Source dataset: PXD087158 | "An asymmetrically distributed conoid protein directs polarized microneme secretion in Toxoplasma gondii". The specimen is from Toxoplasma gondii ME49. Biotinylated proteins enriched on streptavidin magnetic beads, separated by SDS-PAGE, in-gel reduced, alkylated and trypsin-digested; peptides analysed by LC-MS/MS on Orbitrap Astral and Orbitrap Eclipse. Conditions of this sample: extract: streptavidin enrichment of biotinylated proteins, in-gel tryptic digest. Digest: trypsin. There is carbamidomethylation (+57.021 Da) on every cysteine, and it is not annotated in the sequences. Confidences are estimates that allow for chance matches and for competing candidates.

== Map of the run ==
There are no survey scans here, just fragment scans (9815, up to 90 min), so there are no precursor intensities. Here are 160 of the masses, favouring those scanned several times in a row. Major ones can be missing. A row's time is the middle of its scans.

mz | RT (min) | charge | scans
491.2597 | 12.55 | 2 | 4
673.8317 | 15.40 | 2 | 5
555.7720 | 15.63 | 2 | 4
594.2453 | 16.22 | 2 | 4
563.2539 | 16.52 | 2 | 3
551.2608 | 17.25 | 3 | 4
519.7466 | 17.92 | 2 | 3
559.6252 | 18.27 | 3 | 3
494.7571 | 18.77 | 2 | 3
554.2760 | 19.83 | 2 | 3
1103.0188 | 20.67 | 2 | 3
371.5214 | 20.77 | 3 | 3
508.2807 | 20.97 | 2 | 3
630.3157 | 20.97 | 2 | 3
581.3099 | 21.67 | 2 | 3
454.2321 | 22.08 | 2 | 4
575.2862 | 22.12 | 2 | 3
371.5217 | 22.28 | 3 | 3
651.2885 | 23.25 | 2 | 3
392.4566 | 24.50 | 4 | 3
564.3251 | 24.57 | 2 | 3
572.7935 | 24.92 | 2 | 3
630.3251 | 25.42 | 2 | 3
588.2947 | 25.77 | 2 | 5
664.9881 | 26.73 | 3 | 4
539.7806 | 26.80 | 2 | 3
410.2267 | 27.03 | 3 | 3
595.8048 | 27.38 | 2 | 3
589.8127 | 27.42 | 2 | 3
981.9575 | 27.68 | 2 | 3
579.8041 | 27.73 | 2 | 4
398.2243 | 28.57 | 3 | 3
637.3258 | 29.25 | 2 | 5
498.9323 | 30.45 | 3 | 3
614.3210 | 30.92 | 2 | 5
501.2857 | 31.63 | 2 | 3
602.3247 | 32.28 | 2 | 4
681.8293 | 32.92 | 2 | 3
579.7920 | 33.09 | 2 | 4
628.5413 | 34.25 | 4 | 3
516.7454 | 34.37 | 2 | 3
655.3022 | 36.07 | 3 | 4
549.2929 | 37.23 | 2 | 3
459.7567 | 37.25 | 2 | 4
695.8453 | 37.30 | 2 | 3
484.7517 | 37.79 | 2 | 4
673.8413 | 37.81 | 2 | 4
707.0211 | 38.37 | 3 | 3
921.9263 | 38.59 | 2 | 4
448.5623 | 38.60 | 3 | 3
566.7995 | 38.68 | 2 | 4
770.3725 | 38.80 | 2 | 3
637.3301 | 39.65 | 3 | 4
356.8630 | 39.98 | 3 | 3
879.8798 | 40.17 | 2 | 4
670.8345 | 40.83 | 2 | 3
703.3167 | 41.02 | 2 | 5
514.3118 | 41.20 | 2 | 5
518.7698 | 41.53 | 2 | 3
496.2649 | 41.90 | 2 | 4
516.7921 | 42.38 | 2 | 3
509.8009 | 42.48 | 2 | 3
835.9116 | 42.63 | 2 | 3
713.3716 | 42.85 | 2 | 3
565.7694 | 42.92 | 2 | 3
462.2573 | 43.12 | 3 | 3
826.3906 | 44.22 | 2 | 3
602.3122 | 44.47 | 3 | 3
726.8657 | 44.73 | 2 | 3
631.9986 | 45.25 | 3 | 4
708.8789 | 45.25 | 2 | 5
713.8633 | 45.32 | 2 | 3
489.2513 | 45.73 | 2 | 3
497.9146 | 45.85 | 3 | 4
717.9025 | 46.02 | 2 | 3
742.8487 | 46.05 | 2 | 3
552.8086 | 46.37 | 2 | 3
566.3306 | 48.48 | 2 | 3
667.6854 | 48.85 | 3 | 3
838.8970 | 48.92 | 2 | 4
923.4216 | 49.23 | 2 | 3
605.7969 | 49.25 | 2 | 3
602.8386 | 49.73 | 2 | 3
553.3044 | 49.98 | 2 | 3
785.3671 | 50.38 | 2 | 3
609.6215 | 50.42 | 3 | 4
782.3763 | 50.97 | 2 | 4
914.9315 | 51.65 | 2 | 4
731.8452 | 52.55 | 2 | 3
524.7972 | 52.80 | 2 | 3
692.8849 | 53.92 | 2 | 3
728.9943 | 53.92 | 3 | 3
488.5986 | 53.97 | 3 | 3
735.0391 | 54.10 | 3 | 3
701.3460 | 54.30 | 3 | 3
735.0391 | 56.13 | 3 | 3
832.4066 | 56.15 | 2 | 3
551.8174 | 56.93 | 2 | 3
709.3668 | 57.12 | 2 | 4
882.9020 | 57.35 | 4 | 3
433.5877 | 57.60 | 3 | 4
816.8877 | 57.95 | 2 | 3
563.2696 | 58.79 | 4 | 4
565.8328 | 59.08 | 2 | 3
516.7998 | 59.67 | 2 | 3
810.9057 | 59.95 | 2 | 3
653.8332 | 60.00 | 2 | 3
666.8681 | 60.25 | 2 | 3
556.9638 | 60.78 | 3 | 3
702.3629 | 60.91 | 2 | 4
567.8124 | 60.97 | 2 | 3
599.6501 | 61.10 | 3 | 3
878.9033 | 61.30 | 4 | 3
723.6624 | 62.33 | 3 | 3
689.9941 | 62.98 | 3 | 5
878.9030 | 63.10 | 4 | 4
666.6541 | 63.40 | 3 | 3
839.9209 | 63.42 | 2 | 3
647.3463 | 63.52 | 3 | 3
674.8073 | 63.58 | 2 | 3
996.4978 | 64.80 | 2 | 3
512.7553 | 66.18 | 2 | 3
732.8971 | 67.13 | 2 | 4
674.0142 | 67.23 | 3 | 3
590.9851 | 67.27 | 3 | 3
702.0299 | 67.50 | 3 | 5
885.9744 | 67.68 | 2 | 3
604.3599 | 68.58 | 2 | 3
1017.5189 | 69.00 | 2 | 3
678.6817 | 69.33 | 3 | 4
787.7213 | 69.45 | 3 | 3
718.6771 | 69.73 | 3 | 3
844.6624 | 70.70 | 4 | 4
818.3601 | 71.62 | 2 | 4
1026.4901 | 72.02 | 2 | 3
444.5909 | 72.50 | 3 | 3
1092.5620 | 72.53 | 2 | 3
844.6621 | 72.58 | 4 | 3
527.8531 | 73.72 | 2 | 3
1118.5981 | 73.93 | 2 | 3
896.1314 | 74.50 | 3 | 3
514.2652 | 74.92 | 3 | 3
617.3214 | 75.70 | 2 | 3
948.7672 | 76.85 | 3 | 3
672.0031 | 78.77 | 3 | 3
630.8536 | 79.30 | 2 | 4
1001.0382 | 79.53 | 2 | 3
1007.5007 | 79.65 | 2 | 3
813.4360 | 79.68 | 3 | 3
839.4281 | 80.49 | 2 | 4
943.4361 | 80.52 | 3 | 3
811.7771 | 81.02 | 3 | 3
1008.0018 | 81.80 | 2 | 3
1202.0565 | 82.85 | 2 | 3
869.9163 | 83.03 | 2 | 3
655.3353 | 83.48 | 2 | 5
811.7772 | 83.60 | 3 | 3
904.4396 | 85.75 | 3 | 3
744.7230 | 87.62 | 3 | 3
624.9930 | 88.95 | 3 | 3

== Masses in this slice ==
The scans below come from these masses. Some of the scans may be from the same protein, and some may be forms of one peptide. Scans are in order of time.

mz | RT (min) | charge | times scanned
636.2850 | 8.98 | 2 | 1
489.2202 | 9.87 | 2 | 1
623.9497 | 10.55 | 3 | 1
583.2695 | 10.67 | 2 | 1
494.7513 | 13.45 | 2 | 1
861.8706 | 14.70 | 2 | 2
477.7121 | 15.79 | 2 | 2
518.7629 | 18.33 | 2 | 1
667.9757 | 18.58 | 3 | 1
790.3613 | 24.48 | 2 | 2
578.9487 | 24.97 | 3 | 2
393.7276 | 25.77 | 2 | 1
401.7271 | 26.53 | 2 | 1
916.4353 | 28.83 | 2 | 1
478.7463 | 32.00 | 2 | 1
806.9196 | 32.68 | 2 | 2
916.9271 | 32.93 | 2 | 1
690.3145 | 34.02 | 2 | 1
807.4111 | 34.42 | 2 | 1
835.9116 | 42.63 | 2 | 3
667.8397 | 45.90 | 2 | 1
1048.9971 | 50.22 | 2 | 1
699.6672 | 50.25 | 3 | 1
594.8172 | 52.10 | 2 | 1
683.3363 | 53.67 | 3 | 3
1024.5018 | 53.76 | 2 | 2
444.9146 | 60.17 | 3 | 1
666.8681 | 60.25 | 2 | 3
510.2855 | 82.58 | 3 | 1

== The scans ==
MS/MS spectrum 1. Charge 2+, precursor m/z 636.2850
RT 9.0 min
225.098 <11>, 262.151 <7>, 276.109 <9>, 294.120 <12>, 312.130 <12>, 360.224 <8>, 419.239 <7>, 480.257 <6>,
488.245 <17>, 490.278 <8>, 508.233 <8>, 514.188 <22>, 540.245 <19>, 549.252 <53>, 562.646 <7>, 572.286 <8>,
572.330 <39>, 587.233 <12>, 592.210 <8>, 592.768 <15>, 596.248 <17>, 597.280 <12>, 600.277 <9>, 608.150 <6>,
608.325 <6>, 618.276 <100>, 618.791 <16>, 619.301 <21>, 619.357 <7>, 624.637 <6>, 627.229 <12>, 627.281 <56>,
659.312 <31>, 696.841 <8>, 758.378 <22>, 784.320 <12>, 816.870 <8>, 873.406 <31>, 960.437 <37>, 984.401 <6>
Proposed peptide: SSHSDVGNPESR (confidence 99%)
Peak identities: 262.15 -> y2, 488.25 -> y4, 659.31 -> y6, 758.38 -> y7, 873.41 -> y8, 960.44 -> y9, 549.25 -> y10 2+, 592.77 -> y11 2+, 312.13 -> b3, 514.19 -> b5, 784.32 -> b8, 540.25 -> y10-H2O 2+, 294.12 -> b3-H2O, 627.28 -> precursor-H2O 2+, 225.10 -> int. SH

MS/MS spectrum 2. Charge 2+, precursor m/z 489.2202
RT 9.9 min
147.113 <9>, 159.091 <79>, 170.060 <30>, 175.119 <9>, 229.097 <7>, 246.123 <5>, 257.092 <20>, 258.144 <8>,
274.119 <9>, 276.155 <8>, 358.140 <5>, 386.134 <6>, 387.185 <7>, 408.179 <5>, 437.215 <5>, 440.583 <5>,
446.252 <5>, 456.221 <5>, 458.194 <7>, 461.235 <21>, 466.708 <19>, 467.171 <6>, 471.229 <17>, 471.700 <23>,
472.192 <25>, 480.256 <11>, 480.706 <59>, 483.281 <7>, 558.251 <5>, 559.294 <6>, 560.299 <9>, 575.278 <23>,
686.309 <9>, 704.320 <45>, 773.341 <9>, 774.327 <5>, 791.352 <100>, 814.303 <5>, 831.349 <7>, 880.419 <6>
Proposed peptide: WSENGQEK (confidence 99%)
Peak identities: 147.11 -> y1, 276.16 -> y2, 461.24 -> y4, 575.28 -> y5, 704.32 -> y6, 791.35 -> y7, 274.12 -> b2, 258.14 -> y2-H2O, 387.19 -> y3-NH3, 558.25 -> y5-NH3, 686.31 -> y6-H2O, 773.34 -> y7-H2O, 774.33 -> y7-NH3, 814.30 -> b7-NH3, 246.12 -> a2, 480.71 -> precursor-NH3 2+, 159.09 -> imm W

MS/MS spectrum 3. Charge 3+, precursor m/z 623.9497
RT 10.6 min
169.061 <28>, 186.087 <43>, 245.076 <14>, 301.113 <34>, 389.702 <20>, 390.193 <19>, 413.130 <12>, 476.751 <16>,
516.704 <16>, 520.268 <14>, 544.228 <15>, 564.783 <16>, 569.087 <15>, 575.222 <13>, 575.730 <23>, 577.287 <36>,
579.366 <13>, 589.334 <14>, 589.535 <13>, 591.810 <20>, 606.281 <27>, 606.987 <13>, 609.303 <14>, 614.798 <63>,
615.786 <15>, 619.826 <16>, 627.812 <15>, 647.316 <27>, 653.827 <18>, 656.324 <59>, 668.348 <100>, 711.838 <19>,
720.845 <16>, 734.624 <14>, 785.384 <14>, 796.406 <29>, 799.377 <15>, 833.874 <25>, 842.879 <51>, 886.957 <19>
Proposed peptide: GQDEEGTNSGVQPHTTGR (confidence 99%)
Peak identities: 668.35 -> y6, 796.41 -> y7, 476.75 -> y9 2+, 520.27 -> y10 2+, 577.29 -> y11 2+, 627.81 -> y12 2+, 656.32 -> y13 2+, 720.85 -> y14 2+, 842.88 -> y16 2+, 186.09 -> b2, 301.11 -> b3, 389.70 -> y7-H2O 2+, 390.19 -> y7-NH3 2+, 647.32 -> y13-H2O 2+, 711.84 -> y14-H2O 2+, 833.87 -> y16-H2O 2+, 169.06 -> b2-NH3, 413.13 -> b4-NH3, 245.08 -> int. DE

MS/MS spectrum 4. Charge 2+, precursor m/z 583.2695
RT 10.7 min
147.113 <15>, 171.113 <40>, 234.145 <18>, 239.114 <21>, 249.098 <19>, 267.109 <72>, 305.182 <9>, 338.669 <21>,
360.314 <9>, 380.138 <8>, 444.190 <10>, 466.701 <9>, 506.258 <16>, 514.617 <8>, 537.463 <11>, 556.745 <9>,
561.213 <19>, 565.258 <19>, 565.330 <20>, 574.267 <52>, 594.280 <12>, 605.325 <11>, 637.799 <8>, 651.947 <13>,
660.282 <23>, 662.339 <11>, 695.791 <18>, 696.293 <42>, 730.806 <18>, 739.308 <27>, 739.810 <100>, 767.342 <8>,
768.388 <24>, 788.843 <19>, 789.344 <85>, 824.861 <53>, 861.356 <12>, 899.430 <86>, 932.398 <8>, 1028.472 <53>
Proposed peptide: HEMYVSNASK (confidence 99%)
Peak identities: 147.11 -> y1, 234.15 -> y2, 305.18 -> y3, 506.26 -> y5, 605.33 -> y6, 768.39 -> y7, 899.43 -> y8, 1028.47 -> y9, 267.11 -> b2, 561.21 -> b4, 660.28 -> b5, 861.36 -> b7, 932.40 -> b8, 466.70 -> b8 2+, 249.10 -> b2-H2O, 380.14 -> b3-H2O, 239.11 -> a2, 574.27 -> precursor-H2O 2+

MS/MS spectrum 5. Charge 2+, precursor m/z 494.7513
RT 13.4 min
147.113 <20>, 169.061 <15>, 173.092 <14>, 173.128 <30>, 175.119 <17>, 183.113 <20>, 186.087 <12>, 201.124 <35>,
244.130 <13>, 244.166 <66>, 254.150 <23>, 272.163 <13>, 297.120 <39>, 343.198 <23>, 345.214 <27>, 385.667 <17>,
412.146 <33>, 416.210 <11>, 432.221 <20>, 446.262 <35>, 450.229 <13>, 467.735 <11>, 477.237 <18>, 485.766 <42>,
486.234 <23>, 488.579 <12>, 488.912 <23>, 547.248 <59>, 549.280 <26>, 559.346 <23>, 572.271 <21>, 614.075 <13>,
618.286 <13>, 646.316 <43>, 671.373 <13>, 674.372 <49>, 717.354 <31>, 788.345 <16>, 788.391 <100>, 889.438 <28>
Proposed peptide: EGQDLTTPK (confidence 99%)
Peak identities: 147.11 -> y1, 244.17 -> y2, 345.21 -> y3, 446.26 -> y4, 559.35 -> y5, 674.37 -> y6, 169.06 -> b2-H2O, 297.12 -> b3-H2O, 412.15 -> b4-H2O, 486.23 -> precursor-NH3 2+
Likely co-fragmented peptide: VTAAVDAEGR (2+, m/z 494.76): 175.12 -> y1, 201.12 -> b2, 272.16 -> b3, 343.20 -> b4, 432.22 -> y4, 547.25 -> y5, 646.32 -> y6, 717.35 -> y7, 788.39 -> y8, 889.44 -> y9

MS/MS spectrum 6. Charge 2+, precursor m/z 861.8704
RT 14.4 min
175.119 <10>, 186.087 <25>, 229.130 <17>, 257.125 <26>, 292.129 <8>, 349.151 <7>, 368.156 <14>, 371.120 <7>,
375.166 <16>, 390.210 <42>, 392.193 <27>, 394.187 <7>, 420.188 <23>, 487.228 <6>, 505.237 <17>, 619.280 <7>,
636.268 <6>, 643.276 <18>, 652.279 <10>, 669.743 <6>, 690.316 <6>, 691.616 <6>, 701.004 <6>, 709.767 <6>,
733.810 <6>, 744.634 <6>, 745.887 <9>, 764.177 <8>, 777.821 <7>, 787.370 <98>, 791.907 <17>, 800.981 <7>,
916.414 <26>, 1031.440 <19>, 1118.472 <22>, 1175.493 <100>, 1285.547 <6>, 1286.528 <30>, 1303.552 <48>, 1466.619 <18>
Proposed peptide: GGAAYQGSDEPANN(deam)GASR (confidence 99%)
Peak identities: 175.12 -> y1, 390.21 -> y4, 505.24 -> y5, 619.28 -> y6, 690.32 -> y7, 787.37 -> y8, 916.41 -> y9, 1031.44 -> y10, 1118.47 -> y11, 1175.49 -> y12, 1303.55 -> y13, 652.28 -> y13 2+, 1466.62 -> y14, 733.81 -> y14 2+, 186.09 -> b3, 257.13 -> b4, 420.19 -> b5, 487.23 -> y5-H2O, 1285.55 -> y13-H2O, 1286.53 -> y13-NH3, 643.28 -> y13-H2O 2+, 229.13 -> a4, 392.19 -> a5, 292.13 -> int. YQ, 349.15 -> int. YQG

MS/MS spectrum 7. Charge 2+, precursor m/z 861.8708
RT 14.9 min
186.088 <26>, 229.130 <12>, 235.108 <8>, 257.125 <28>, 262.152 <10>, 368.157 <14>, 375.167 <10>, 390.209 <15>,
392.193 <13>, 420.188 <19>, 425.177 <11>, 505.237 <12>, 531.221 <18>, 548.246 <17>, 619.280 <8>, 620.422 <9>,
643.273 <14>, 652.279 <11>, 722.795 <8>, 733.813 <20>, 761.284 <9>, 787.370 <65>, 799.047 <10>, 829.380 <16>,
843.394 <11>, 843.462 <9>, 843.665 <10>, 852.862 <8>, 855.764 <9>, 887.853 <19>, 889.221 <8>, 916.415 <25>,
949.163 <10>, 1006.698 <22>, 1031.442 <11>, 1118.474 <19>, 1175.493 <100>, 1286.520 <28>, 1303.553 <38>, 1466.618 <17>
The same precursor as scan 6. The peaks in common include that scan's y9, y10, y11, y12, y13, y13 2+, y14 and y14 2+.
Proposed peptide: GGAAYQGSDEPANN(deam)GASR (confidence 98%)
Peak identities: 262.15 -> y2, 390.21 -> y4, 505.24 -> y5, 619.28 -> y6, 787.37 -> y8, 916.42 -> y9, 1031.44 -> y10, 1118.47 -> y11, 1175.49 -> y12, 1303.55 -> y13, 652.28 -> y13 2+, 1466.62 -> y14, 733.81 -> y14 2+, 186.09 -> b3, 257.13 -> b4, 420.19 -> b5, 548.25 -> b6, 1286.52 -> y13-NH3, 643.27 -> y13-H2O 2+, 531.22 -> b6-NH3, 229.13 -> a4, 392.19 -> a5, 852.86 -> precursor-H2O 2+, 235.11 -> int. AY

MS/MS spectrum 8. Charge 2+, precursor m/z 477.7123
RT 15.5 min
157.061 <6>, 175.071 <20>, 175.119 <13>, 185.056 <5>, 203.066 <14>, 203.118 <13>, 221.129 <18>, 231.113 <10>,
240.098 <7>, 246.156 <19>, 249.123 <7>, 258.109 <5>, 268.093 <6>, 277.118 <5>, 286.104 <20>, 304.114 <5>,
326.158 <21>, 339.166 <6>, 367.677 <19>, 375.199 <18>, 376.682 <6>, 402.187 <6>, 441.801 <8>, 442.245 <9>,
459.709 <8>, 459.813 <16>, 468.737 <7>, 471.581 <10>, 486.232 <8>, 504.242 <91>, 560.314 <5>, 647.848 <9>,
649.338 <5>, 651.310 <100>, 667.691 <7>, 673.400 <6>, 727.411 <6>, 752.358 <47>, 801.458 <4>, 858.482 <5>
Proposed peptide: DSTFEEAR (confidence 99%)
Peak identities: 175.12 -> y1, 246.16 -> y2, 375.20 -> y3, 504.24 -> y4, 651.31 -> y5, 326.16 -> y5 2+, 752.36 -> y6, 376.68 -> y6 2+, 203.07 -> b2, 304.11 -> b3, 486.23 -> y4-H2O, 367.68 -> y6-H2O 2+, 185.06 -> b2-H2O, 286.10 -> b3-H2O, 175.07 -> a2, 221.13 -> int. TF-CO, 231.11 -> int. TF-H2O, 249.12 -> int. TF, 277.12 -> int. FE

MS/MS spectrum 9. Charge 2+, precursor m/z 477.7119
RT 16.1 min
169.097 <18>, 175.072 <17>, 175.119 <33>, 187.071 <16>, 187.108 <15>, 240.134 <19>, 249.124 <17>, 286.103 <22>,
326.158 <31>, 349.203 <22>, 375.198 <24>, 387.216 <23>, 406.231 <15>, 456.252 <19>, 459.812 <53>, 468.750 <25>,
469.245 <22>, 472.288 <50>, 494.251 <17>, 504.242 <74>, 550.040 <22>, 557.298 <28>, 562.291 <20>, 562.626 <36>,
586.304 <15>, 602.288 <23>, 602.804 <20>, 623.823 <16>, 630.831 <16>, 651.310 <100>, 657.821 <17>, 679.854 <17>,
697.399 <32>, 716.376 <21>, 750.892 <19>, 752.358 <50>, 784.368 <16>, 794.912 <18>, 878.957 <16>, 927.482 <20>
Same precursor as scan 8. The peaks in common include scan 8's y1, y3, y4, y5, y5 2+ and y6.
Proposed peptide: DSTFEEAR (confidence 99%)
Peak identities: 175.12 -> y1, 375.20 -> y3, 504.24 -> y4, 651.31 -> y5, 326.16 -> y5 2+, 752.36 -> y6, 286.10 -> b3-H2O, 175.07 -> a2

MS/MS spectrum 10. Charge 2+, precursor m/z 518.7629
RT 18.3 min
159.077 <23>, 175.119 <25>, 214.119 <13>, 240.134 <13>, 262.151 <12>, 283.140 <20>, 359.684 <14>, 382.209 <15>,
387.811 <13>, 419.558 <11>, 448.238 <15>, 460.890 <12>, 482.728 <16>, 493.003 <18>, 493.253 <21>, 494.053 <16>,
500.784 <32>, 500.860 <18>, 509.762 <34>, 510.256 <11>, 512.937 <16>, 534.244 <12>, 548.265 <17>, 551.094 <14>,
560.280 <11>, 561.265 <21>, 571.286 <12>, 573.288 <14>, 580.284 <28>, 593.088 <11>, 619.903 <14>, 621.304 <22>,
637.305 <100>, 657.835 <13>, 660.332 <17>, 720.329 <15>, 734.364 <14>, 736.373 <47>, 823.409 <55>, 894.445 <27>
Proposed peptide: AAASVGSGGFGR (confidence 99%)
Peak identities: 175.12 -> y1, 493.25 -> y5, 580.28 -> y6, 637.31 -> y7, 736.37 -> y8, 823.41 -> y9, 894.45 -> y10, 214.12 -> b3, 359.68 -> y8-H2O 2+, 283.14 -> b4-H2O, 382.21 -> b5-H2O, 509.76 -> precursor-H2O 2+, 159.08 -> int. AS

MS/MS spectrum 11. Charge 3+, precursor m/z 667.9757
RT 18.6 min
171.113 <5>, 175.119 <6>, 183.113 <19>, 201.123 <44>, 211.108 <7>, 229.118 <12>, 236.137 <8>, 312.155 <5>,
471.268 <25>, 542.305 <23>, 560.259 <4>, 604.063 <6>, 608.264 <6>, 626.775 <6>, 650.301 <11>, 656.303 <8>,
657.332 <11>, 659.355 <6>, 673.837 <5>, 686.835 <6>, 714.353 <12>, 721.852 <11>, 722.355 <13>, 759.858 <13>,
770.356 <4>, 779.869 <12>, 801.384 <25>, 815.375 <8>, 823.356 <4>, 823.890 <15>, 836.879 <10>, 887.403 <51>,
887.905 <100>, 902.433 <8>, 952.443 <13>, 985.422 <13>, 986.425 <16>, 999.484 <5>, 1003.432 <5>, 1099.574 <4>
Proposed peptide: EVTDDARESPTSGDAPQAR (confidence 99%)
Peak identities: 175.12 -> y1, 471.27 -> y4, 236.14 -> y4 2+, 542.31 -> y5, 657.33 -> y6, 714.35 -> y7, 801.38 -> y8, 902.43 -> y9, 999.48 -> y10, 721.85 -> y14 2+, 836.88 -> y16 2+, 887.40 -> y17 2+, 229.12 -> b2, 1003.43 -> b9, 770.36 -> y15-H2O 2+, 211.11 -> b2-H2O, 312.16 -> b3-H2O, 985.42 -> b9-H2O, 201.12 -> a2, 722.36 -> y14 2+ 13C, 887.91 -> y17 2+ 13C

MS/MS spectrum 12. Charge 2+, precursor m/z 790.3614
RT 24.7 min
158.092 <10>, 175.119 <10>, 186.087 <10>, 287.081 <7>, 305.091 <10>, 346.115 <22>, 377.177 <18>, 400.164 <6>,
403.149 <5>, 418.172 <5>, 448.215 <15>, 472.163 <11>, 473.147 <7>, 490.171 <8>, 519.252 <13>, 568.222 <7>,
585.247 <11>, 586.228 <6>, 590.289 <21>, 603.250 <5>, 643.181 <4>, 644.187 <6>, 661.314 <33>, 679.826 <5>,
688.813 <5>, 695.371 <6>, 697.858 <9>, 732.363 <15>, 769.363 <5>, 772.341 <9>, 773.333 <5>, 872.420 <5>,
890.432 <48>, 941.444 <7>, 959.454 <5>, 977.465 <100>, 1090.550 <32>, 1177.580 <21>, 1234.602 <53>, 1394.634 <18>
Proposed peptide: NACGSLSTGAAAAASDR (confidence 99%)
Peak identities: 175.12 -> y1, 377.18 -> y3, 448.22 -> y4, 519.25 -> y5, 590.29 -> y6, 732.36 -> y8, 890.43 -> y10, 977.47 -> y11, 1090.55 -> y12, 1177.58 -> y13, 1234.60 -> y14, 1394.63 -> y15, 186.09 -> b2, 346.12 -> b3, 490.17 -> b5, 603.25 -> b6, 872.42 -> y10-H2O, 959.45 -> y11-H2O, 688.81 -> y15-H2O 2+, 472.16 -> b5-H2O, 473.15 -> b5-NH3, 585.25 -> b6-H2O, 586.23 -> b6-NH3, 158.09 -> a2, 287.08 -> int. CGS-H2O, 305.09 -> int. CGS, 418.17 -> int. CGSL

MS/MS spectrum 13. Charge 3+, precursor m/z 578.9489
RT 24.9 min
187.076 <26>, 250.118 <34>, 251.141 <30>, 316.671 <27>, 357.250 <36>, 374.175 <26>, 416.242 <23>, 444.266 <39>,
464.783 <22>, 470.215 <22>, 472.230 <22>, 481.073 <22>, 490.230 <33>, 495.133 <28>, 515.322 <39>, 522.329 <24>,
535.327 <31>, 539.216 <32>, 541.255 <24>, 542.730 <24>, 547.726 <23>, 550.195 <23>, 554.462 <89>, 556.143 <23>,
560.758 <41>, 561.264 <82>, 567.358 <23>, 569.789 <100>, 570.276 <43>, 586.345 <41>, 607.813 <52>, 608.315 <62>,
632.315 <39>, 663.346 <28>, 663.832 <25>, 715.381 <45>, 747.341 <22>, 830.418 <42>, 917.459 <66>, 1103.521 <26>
Proposed peptide: HAPPSAADASDEAASPLK (confidence 90%)
Peak identities: 357.25 -> y3, 515.32 -> y5, 830.42 -> y8, 917.46 -> y9, 1103.52 -> y11, 632.32 -> b7, 747.34 -> b8, 374.18 -> b8 2+, 472.23 -> b5-H2O

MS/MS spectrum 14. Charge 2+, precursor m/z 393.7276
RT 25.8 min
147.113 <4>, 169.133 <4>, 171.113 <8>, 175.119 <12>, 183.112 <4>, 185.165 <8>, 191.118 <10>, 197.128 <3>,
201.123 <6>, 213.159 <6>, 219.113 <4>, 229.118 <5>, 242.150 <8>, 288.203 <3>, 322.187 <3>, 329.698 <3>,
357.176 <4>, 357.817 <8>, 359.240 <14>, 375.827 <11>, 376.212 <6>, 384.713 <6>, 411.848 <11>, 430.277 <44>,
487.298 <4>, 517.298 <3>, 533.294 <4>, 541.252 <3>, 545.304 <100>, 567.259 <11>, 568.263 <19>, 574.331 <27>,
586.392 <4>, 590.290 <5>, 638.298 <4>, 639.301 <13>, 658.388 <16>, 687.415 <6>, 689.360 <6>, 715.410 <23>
Proposed peptide: AGLDAALR (confidence 99%)
Peak identities: 175.12 -> y1, 288.20 -> y2, 359.24 -> y3, 430.28 -> y4, 545.30 -> y5, 658.39 -> y6, 329.70 -> y6 2+, 715.41 -> y7, 242.15 -> b3, 357.18 -> b4, 171.11 -> int. GL, 201.12 -> int. LD-CO, 229.12 -> int. LD

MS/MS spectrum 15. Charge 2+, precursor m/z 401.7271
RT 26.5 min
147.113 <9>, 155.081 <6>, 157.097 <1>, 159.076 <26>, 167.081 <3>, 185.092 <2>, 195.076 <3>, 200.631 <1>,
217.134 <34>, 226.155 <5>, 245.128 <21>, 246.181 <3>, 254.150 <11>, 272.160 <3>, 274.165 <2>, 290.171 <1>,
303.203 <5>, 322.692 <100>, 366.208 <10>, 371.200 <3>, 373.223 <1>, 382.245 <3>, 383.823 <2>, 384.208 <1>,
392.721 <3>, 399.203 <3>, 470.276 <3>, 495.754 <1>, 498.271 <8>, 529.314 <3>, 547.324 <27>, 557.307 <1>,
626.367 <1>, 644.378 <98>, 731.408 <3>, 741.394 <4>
Proposed peptide: ASPFPGVK (confidence 99%)
Peak identities: 147.11 -> y1, 246.18 -> y2, 303.20 -> y3, 200.63 -> y4 2+, 547.32 -> y5, 274.17 -> y5 2+, 644.38 -> y6, 322.69 -> y6 2+, 731.41 -> y7, 366.21 -> y7 2+, 159.08 -> b2, 382.25 -> y4-H2O, 392.72 -> precursor-H2O 2+, 155.08 -> int. PG, 157.10 -> int. GV, 167.08 -> int. SP-H2O, 185.09 -> int. SP, 217.13 -> int. PF-CO, 245.13 -> int. PF, 254.15 -> int. PGV, 399.20 -> int. PFPG, 498.27 -> int. PFPGV

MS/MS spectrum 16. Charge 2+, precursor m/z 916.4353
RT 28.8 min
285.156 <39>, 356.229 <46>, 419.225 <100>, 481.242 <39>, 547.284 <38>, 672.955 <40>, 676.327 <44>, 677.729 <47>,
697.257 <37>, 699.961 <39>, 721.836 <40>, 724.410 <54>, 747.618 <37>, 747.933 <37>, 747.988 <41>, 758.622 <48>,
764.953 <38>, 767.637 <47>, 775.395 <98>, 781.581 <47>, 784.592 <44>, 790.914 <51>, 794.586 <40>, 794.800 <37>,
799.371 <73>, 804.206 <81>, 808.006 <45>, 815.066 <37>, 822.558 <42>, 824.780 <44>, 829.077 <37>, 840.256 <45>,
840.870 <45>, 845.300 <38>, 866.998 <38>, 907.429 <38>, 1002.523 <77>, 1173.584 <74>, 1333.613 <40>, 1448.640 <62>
Proposed peptide: LNGVDCGNGGIVEQSQGK (confidence 99%)
Peak identities: 419.23 -> y4, 547.28 -> y5, 676.33 -> y6, 775.40 -> y7, 1002.52 -> y10, 1173.58 -> y12, 1333.61 -> y13, 1448.64 -> y14, 285.16 -> b3, 481.24 -> b5-H2O, 907.43 -> precursor-H2O 2+

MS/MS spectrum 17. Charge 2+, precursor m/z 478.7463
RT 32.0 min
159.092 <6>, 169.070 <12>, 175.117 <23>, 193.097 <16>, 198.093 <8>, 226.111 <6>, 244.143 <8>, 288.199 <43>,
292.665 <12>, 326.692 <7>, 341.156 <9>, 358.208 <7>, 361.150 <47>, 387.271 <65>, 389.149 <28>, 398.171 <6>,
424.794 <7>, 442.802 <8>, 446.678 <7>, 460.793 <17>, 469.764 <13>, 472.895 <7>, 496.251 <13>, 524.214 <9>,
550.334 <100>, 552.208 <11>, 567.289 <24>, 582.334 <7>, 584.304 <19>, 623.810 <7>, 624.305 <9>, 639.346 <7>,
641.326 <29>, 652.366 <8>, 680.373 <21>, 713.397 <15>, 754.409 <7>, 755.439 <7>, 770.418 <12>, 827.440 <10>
Proposed peptide: EGGYYVLR (confidence 99%)
Peak identities: 175.12 -> y1, 288.20 -> y2, 387.27 -> y3, 550.33 -> y4, 713.40 -> y5, 770.42 -> y6, 827.44 -> y7, 389.15 -> b4-H2O, 552.21 -> b5-H2O

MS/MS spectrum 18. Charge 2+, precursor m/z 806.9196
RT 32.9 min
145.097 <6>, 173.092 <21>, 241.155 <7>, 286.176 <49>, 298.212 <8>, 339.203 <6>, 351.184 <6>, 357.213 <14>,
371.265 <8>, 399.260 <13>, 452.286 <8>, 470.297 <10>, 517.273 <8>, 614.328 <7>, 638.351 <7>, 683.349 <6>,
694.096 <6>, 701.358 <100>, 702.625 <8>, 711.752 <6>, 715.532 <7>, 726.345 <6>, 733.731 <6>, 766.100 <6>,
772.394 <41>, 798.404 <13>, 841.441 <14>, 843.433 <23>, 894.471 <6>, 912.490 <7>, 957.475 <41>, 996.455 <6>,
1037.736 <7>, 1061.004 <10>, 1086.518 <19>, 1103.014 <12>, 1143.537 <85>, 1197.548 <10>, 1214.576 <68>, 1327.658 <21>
Proposed peptide: TALLAGENAAPSGPSTR (confidence 99%)
Peak identities: 517.27 -> y5, 701.36 -> y7, 772.39 -> y8, 843.43 -> y9, 957.48 -> y10, 1086.52 -> y11, 1143.54 -> y12, 1214.58 -> y13, 1327.66 -> y14, 173.09 -> b2, 286.18 -> b3, 399.26 -> b4, 470.30 -> b5, 841.44 -> b9, 683.35 -> y7-H2O, 1197.55 -> y13-NH3, 452.29 -> b5-H2O, 638.35 -> b7-H2O, 894.47 -> b10-H2O, 145.10 -> a2, 371.27 -> a4, 798.40 -> precursor-NH3 2+, 298.21 -> int. ALL

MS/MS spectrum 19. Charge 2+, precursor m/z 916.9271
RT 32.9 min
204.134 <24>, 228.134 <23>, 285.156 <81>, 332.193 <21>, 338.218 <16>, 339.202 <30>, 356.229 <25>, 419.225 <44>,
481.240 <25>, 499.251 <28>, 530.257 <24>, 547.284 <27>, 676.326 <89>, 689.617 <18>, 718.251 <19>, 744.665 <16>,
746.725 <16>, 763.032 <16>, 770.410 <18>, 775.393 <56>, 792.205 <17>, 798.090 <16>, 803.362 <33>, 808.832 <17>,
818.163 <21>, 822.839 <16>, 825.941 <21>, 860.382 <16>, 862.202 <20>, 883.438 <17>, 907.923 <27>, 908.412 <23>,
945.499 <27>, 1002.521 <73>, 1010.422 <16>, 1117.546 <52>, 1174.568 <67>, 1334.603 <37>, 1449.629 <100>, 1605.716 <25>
Relative to scan 16, this peptide measures about 0.98 Da heavier. The peaks in common include that scan's b3, y4, y5, y6, y7 and y10. Shifted by that mass: that scan's y12 to 1174.57, y13 to 1334.60, y14 to 1449.63.
Proposed peptide: LNGVDCGN(deam)GGIVEQSQGK (confidence 99%)
Peak identities: 204.13 -> y2, 332.19 -> y3, 419.23 -> y4, 547.28 -> y5, 676.33 -> y6, 775.39 -> y7, 945.50 -> y9, 1002.52 -> y10, 1117.55 -> y11, 1174.57 -> y12, 1334.60 -> y13, 1449.63 -> y14, 1605.72 -> y16, 803.36 -> y16 2+, 860.38 -> y17 2+, 228.13 -> b2, 285.16 -> b3, 499.25 -> b5, 530.26 -> y5-NH3, 481.24 -> b5-H2O, 907.92 -> precursor-H2O 2+, 908.41 -> precursor-NH3 2+

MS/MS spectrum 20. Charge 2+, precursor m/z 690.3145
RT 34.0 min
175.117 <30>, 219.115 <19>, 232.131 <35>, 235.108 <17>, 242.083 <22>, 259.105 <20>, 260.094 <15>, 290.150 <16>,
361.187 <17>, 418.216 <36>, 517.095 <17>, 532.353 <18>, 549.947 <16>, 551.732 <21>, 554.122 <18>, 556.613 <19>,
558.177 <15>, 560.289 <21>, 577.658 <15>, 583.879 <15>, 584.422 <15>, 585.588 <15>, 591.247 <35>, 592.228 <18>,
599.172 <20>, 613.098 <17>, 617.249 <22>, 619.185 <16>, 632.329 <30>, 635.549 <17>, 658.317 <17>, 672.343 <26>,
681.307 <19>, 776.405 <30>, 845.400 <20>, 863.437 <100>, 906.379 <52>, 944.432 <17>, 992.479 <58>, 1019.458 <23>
Proposed peptide: DGSQESGSTLWGR (confidence 90%)
Peak identities: 175.12 -> y1, 418.22 -> y3, 776.41 -> y7, 863.44 -> y8, 992.48 -> y9, 681.31 -> precursor-H2O 2+

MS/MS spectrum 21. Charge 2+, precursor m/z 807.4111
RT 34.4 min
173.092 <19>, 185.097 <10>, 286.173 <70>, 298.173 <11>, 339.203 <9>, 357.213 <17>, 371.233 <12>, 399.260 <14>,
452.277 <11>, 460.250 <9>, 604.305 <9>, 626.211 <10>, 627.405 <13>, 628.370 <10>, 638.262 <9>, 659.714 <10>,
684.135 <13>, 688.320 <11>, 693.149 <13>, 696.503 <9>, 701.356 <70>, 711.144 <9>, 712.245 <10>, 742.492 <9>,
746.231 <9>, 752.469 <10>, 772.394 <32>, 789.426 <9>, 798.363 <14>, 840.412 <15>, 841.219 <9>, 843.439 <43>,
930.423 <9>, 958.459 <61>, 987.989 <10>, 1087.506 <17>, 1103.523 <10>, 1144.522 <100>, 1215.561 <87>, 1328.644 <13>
Against scan 18, the neutral mass is about 0.98 Da heavier. The peaks in common include that scan's b2, b3, b4, y7, y8 and y9. Moved by the same mass: scan 18's y10 to 958.46, y11 to 1087.51, y12 to 1144.52, y13 to 1215.56, y14 to 1328.64.
Proposed peptide: TALLAGEN(deam)AAPSGPSTR (confidence 99%)
Peak identities: 460.25 -> y4, 604.31 -> y6, 701.36 -> y7, 772.39 -> y8, 843.44 -> y9, 958.46 -> y10, 1087.51 -> y11, 1144.52 -> y12, 1215.56 -> y13, 1328.64 -> y14, 173.09 -> b2, 286.17 -> b3, 399.26 -> b4

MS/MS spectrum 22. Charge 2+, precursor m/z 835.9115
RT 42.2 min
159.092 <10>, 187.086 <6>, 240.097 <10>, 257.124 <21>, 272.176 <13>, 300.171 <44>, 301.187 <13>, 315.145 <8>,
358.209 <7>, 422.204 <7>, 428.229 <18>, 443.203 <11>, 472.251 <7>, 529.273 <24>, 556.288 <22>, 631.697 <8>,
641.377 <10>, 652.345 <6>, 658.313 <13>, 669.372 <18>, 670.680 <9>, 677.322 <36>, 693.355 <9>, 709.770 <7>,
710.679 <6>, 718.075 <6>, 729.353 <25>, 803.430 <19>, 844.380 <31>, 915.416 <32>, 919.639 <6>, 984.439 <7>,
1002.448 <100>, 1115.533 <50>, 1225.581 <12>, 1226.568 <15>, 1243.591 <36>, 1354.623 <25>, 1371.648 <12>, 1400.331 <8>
Proposed peptide: LWQQLSADAEGGGGPGK (confidence 99%)
Peak identities: 301.19 -> y3, 358.21 -> y4, 472.25 -> y6, 529.27 -> y7, 658.31 -> y8, 729.35 -> y9, 844.38 -> y10, 915.42 -> y11, 1002.45 -> y12, 1115.53 -> y13, 1243.59 -> y14, 1371.65 -> y15, 300.17 -> b2, 428.23 -> b3, 556.29 -> b4, 669.37 -> b5, 984.44 -> y12-H2O, 1225.58 -> y14-H2O, 1226.57 -> y14-NH3, 1354.62 -> y15-NH3, 677.32 -> y15-H2O 2+, 652.35 -> b5-NH3, 272.18 -> a2, 641.38 -> a5, 257.12 -> int. QQ, 315.15 -> int. WQ, 443.20 -> int. WQQ, 159.09 -> imm W

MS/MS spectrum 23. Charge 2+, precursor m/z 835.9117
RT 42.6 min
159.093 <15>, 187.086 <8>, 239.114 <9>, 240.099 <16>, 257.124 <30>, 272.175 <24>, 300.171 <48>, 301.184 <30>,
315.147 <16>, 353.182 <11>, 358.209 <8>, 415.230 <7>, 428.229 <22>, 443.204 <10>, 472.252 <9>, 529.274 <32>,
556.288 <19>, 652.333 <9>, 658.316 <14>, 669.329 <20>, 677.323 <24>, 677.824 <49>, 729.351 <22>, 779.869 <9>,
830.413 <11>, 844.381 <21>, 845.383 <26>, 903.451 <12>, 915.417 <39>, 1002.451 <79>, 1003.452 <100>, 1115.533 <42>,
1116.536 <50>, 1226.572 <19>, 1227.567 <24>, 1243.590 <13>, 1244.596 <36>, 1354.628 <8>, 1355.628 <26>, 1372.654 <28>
The same precursor as scan 22 and at about the same time. Recurring here: that scan's y7, y8, y9, y10, y11, y12, y13 and y14.
Proposed peptide: LWQQLSADAEGGGGPGK (confidence 99%)
Peak identities: 301.18 -> y3, 358.21 -> y4, 415.23 -> y5, 472.25 -> y6, 529.27 -> y7, 658.32 -> y8, 729.35 -> y9, 844.38 -> y10, 915.42 -> y11, 1002.45 -> y12, 1115.53 -> y13, 1243.59 -> y14, 300.17 -> b2, 428.23 -> b3, 556.29 -> b4, 1226.57 -> y14-NH3, 1354.63 -> y15-NH3, 677.32 -> y15-H2O 2+, 272.18 -> a2, 257.12 -> int. QQ, 315.15 -> int. WQ, 443.20 -> int. WQQ, 159.09 -> imm W, 1003.45 -> y12 13C, 1116.54 -> y13 13C, 1227.57 -> y14-NH3 13C

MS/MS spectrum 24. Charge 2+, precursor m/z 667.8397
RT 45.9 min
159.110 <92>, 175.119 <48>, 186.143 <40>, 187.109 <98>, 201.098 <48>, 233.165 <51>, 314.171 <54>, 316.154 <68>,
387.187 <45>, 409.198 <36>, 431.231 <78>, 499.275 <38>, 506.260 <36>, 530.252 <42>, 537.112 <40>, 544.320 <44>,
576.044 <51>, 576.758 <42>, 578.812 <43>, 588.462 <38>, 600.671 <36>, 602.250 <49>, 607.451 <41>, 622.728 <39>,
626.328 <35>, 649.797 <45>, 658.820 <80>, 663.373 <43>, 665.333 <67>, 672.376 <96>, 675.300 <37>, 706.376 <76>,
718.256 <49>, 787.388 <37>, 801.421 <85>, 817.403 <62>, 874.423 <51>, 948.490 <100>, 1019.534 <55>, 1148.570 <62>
Proposed peptide: SVEAFEQIAAGGR (confidence 99%)
Peak identities: 175.12 -> y1, 544.32 -> y6, 672.38 -> y7, 801.42 -> y8, 948.49 -> y9, 1019.53 -> y10, 1148.57 -> y11, 187.11 -> b2, 316.15 -> b3, 387.19 -> b4, 159.11 -> a2

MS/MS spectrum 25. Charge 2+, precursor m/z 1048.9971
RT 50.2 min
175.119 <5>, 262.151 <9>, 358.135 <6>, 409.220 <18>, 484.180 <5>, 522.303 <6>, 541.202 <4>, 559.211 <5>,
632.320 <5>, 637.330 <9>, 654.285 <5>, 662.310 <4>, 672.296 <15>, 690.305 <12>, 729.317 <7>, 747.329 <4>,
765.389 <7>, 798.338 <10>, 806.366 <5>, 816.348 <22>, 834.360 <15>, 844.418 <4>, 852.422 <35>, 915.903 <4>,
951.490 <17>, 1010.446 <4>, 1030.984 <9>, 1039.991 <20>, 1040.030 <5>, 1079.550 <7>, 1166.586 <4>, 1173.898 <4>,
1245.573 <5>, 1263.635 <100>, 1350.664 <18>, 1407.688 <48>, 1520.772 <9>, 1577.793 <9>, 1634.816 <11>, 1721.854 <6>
Proposed peptide: GSGSSSGGLGSPSGAVSQDIFSR (confidence 99%)
Peak identities: 175.12 -> y1, 262.15 -> y2, 409.22 -> y3, 522.30 -> y4, 637.33 -> y5, 765.39 -> y6, 852.42 -> y7, 951.49 -> y8, 1079.55 -> y10, 1166.59 -> y11, 1263.64 -> y12, 632.32 -> y12 2+, 1350.66 -> y13, 1407.69 -> y14, 1520.77 -> y15, 1577.79 -> y16, 1634.82 -> y17, 1721.85 -> y18, 690.31 -> b9, 747.33 -> b10, 834.36 -> b11, 1245.57 -> b16, 358.14 -> b5-H2O, 559.21 -> b8-H2O, 672.30 -> b9-H2O, 729.32 -> b10-H2O, 816.35 -> b11-H2O, 662.31 -> a9, 806.37 -> a11, 1039.99 -> precursor-H2O 2+

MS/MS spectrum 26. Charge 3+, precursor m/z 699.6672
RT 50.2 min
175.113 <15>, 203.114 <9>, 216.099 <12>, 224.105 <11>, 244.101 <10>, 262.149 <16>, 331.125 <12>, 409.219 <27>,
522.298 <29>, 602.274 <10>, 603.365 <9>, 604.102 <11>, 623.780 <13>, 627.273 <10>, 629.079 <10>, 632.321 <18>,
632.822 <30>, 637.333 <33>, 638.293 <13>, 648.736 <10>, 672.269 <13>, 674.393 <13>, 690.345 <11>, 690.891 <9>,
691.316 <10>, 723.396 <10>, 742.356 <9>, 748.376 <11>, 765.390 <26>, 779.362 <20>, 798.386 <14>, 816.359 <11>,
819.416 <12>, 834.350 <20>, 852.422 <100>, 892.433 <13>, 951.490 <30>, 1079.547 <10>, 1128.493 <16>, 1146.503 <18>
Same neutral mass as scan 25, at another charge and at about the same time. The peaks in common include that scan's y2, y3, y5, y6, y7, y8, y10 and y12 2+.
Proposed peptide: GSGSSSGGLGSPSGAVSQDIFSR (confidence 90%)
Peak identities: 262.15 -> y2, 409.22 -> y3, 637.33 -> y5, 765.39 -> y6, 852.42 -> y7, 951.49 -> y8, 1079.55 -> y10, 632.32 -> y12 2+, 1146.50 -> b15, 1128.49 -> b15-H2O, 216.10 -> int. SQ, 331.13 -> int. SQD

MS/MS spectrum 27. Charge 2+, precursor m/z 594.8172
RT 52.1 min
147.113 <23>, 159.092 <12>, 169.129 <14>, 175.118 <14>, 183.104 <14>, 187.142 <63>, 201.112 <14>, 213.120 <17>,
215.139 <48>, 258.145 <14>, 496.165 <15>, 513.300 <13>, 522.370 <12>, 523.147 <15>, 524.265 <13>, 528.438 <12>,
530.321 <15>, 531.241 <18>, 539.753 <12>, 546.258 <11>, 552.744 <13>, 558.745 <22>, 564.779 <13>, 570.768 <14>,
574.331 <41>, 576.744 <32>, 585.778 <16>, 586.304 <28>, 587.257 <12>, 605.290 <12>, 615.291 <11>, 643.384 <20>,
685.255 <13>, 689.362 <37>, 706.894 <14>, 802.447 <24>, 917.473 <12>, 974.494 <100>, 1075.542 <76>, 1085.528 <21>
Proposed peptide: LTGDIDWLQK (confidence 99%)
Peak identities: 147.11 -> y1, 574.33 -> y4, 689.36 -> y5, 802.45 -> y6, 917.47 -> y7, 974.49 -> y8, 1075.54 -> y9, 215.14 -> b2, 258.15 -> y2-NH3, 187.14 -> a2, 586.30 -> precursor-NH3 2+, 159.09 -> imm W

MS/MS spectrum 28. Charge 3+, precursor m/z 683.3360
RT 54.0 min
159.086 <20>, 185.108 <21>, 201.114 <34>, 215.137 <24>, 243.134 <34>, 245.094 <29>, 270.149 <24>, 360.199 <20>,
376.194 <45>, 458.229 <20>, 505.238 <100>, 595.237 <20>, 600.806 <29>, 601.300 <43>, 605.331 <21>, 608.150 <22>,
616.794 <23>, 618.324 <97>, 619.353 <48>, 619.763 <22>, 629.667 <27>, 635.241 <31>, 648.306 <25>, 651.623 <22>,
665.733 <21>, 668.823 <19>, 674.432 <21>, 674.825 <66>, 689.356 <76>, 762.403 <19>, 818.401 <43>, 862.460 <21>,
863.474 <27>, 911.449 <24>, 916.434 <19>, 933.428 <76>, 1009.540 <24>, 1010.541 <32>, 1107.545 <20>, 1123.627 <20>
Proposed peptide: LSPATYTGGPGLDEALENSR (confidence 90%)
Peak identities: 376.19 -> y3, 505.24 -> y4, 618.32 -> y5, 689.36 -> y6, 818.40 -> y7, 933.43 -> y8, 601.30 -> y5-NH3

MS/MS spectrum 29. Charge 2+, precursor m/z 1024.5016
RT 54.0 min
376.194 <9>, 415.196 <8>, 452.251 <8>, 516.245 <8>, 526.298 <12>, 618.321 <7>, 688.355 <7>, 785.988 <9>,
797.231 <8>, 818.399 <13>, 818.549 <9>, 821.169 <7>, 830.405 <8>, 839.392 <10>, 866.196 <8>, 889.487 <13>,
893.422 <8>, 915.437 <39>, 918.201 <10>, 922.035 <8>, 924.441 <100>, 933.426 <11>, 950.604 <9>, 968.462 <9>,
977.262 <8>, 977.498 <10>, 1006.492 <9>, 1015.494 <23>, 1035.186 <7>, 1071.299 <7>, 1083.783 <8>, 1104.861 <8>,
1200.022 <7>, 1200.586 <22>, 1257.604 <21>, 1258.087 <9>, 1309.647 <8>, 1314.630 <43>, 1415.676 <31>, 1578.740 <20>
Same neutral mass as scan 28, at another charge and at about the same time. Recurring here: scan 28's y3, y5, y7 and y8.
Proposed peptide: LSPATYTGGPGLDEALENSR (confidence 99%)
Peak identities: 376.19 -> y3, 618.32 -> y5, 818.40 -> y7, 933.43 -> y8, 1200.59 -> y11, 1257.60 -> y12, 1314.63 -> y13, 1415.68 -> y14, 1578.74 -> y15, 924.44 -> y18 2+, 915.44 -> y18-H2O 2+, 452.25 -> b5-H2O, 830.41 -> b9-H2O, 1015.49 -> precursor-H2O 2+

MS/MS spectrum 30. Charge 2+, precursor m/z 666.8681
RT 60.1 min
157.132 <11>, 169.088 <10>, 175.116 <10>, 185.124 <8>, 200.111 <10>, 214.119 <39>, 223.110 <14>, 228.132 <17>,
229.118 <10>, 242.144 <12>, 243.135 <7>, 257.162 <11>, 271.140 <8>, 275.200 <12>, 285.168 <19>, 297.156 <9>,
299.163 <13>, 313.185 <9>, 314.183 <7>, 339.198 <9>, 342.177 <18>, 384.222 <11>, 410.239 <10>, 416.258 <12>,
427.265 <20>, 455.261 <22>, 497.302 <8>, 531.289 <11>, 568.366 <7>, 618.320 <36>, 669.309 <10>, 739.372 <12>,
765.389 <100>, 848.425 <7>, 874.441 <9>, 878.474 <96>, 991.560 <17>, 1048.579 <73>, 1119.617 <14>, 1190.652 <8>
Proposed peptide: AAAAGLLFSDLQR (confidence 99%)
Peak identities: 416.26 -> y3, 531.29 -> y4, 618.32 -> y5, 765.39 -> y6, 878.47 -> y7, 991.56 -> y8, 1048.58 -> y9, 1119.62 -> y10, 1190.65 -> y11, 214.12 -> b3, 342.18 -> b5, 455.26 -> b6, 285.17 -> y2-H2O, 314.18 -> a5, 427.27 -> a6, 229.12 -> int. DL, 271.14 -> int. AAAG, 313.19 -> int. AAGL

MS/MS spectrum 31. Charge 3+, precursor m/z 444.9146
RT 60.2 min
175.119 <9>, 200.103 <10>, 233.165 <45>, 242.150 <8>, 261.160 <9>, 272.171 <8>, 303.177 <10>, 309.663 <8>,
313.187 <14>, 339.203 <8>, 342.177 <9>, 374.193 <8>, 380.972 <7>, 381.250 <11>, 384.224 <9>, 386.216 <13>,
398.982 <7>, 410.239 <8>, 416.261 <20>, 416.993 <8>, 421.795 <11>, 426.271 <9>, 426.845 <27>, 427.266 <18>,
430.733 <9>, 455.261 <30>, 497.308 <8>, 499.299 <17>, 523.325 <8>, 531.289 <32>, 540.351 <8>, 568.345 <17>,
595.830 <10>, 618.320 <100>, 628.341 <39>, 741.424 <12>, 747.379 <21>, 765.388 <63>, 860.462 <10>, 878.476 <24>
Same neutral mass as scan 30, at another charge and at about the same time. The peaks in common include that scan's b5, b6, y3, y4, y5, y6 and y7.
Proposed peptide: AAAAGLLFSDLQR (confidence 99%)
Peak identities: 175.12 -> y1, 303.18 -> y2, 416.26 -> y3, 531.29 -> y4, 618.32 -> y5, 309.66 -> y5 2+, 765.39 -> y6, 878.48 -> y7, 595.83 -> y11 2+, 342.18 -> b5, 455.26 -> b6, 568.35 -> b7, 747.38 -> y6-H2O, 374.19 -> y6-H2O 2+, 860.46 -> y7-H2O, 430.73 -> y7-H2O 2+, 427.27 -> a6, 540.35 -> a7, 200.10 -> int. AAG, 233.17 -> int. LF-CO, 242.15 -> int. LQ, 261.16 -> int. LF, 313.19 -> int. AAGL

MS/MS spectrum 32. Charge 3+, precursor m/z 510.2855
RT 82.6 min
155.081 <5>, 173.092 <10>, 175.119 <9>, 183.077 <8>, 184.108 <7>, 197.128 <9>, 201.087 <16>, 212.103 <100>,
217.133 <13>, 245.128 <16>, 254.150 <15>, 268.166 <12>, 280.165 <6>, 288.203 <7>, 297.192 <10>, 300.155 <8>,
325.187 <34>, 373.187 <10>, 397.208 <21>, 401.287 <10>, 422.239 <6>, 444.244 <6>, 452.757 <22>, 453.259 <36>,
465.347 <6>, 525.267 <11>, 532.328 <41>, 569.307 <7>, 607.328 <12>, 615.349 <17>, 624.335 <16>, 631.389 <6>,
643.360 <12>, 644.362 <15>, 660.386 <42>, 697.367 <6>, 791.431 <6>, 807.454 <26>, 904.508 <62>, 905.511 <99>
Proposed peptide: EAVPNIPFQMLLR as its M+1 isotope (confidence 90%)
Peak identities: 175.12 -> y1, 288.20 -> y2, 401.29 -> y3, 532.33 -> y4, 660.39 -> y5, 807.45 -> y6, 904.51 -> y7, 452.76 -> y7 2+, 201.09 -> b2, 300.16 -> b3, 397.21 -> b4, 624.34 -> b6, 643.36 -> y5-NH3, 444.24 -> y7-NH3 2+, 183.08 -> b2-H2O, 173.09 -> a2, 184.11 -> int. PN-CO, 197.13 -> int. VP, 212.10 -> int. PN, 217.13 -> int. PF-CO, 245.13 -> int. PF, 268.17 -> int. AVP, 325.19 -> int. PNI, 373.19 -> int. PFQ, 422.24 -> int. PNIP, 569.31 -> int. PNIPF, 697.37 -> int. PNIPFQ, 453.26 -> y7 2+ 13C, 644.36 -> y5-NH3 13C, 905.51 -> y7 13C

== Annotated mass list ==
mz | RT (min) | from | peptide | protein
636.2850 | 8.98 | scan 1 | SSHSDVGNPESR | Uncharacterized protein (S8EUV4)
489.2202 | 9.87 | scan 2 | WSENGQEK | AP2VIII7
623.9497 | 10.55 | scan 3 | GQDEEGTNSGVQPHTTGR | RRM domain-containing protein (S8F8N1)
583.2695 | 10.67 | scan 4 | HEMYVSNASK | Uncharacterized protein (S8EUV4)
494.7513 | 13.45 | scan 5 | EGQDLTTPK | Uncharacterized protein (S8EUV4)
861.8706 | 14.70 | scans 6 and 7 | GGAAYQGSDEPANN(deam)GASR | AP2VIII7
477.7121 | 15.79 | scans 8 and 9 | DSTFEEAR | AP2VIII7
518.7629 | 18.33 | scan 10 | AAASVGSGGFGR | RRM domain-containing protein (S8F8N1)
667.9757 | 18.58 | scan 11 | EVTDDARESPTSGDAPQAR | AP2VIII7
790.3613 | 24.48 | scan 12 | NACGSLSTGAAAAASDR | AP2VIII7
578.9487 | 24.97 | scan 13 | HAPPSAADASDEAASPLK | GDT1 family protein (A0A7J6KEK0)
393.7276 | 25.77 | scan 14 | AGLDAALR | AP2VIII7
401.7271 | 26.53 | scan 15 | ASPFPGVK | AP2VIII7
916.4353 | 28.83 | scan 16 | LNGVDCGNGGIVEQSQGK | AP2VIII7
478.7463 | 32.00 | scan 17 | EGGYYVLR | Uncharacterized protein (S8EUV4)
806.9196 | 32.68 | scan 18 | TALLAGENAAPSGPSTR | AP2VIII7
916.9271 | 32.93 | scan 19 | LNGVDCGN(deam)GGIVEQSQGK | AP2VIII7
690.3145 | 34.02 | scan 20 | DGSQESGSTLWGR | GDT1 family protein (A0A7J6KEK0)
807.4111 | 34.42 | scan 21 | TALLAGEN(deam)AAPSGPSTR | AP2VIII7
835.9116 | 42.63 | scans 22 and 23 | LWQQLSADAEGGGGPGK | AP2VIII7
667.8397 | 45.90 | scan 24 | SVEAFEQIAAGGR | Uncharacterized protein (S8EUV4)
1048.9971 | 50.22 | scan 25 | GSGSSSGGLGSPSGAVSQDIFSR | AP2VIII7
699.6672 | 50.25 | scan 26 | GSGSSSGGLGSPSGAVSQDIFSR | AP2VIII7
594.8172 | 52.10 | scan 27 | LTGDIDWLQK | Uncharacterized protein (S8EUV4)
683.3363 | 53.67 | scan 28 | LSPATYTGGPGLDEALENSR | AP2VIII7
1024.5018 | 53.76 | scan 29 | LSPATYTGGPGLDEALENSR | AP2VIII7
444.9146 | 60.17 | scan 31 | AAAAGLLFSDLQR | AP2VIII7
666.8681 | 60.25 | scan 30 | AAAAGLLFSDLQR | AP2VIII7
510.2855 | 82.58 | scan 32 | EAVPNIPFQMLLR as its M+1 isotope | pyruvate carboxylase (S8F846)

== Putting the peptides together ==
- Scans 1, 4, 5, 17, 24 and 27: 6 peptides of Uncharacterized protein (TGME49_217680, S8EUV4). These scans cover residues 331-340, 364-376, 1040-1047, 1451-1460, 1630-1641 and 1891-1899 of its 2234 residues.
- Scans 2, 6, 7, 8, 9, 11, 12, 14, 15, 16, 18, 19, 21, 22, 23, 25, 26, 28, 29, 30 and 31: 13 peptides of AP2 domain transcription factor AP2VIII-7 (AP2VIII7, S8F0Y8). These scans cover residues 158-176, 287-304, 308-341, 367-374, 386-393, 401-408, 426-442, 488-543, 570-577 and 591-608 of its 870 residues.
- Scans 3 and 10: 2 peptides of RRM domain-containing protein (TGME49_206670, S8F8N1). These scans cover residues 1424-1453 of its 2071 residues.
- Scans 13 and 20: 2 peptides of GDT1 family protein (TGRH88_007560, A0A7J6KEK0). These scans cover residues 202-219 and 231-243 of its 343 residues.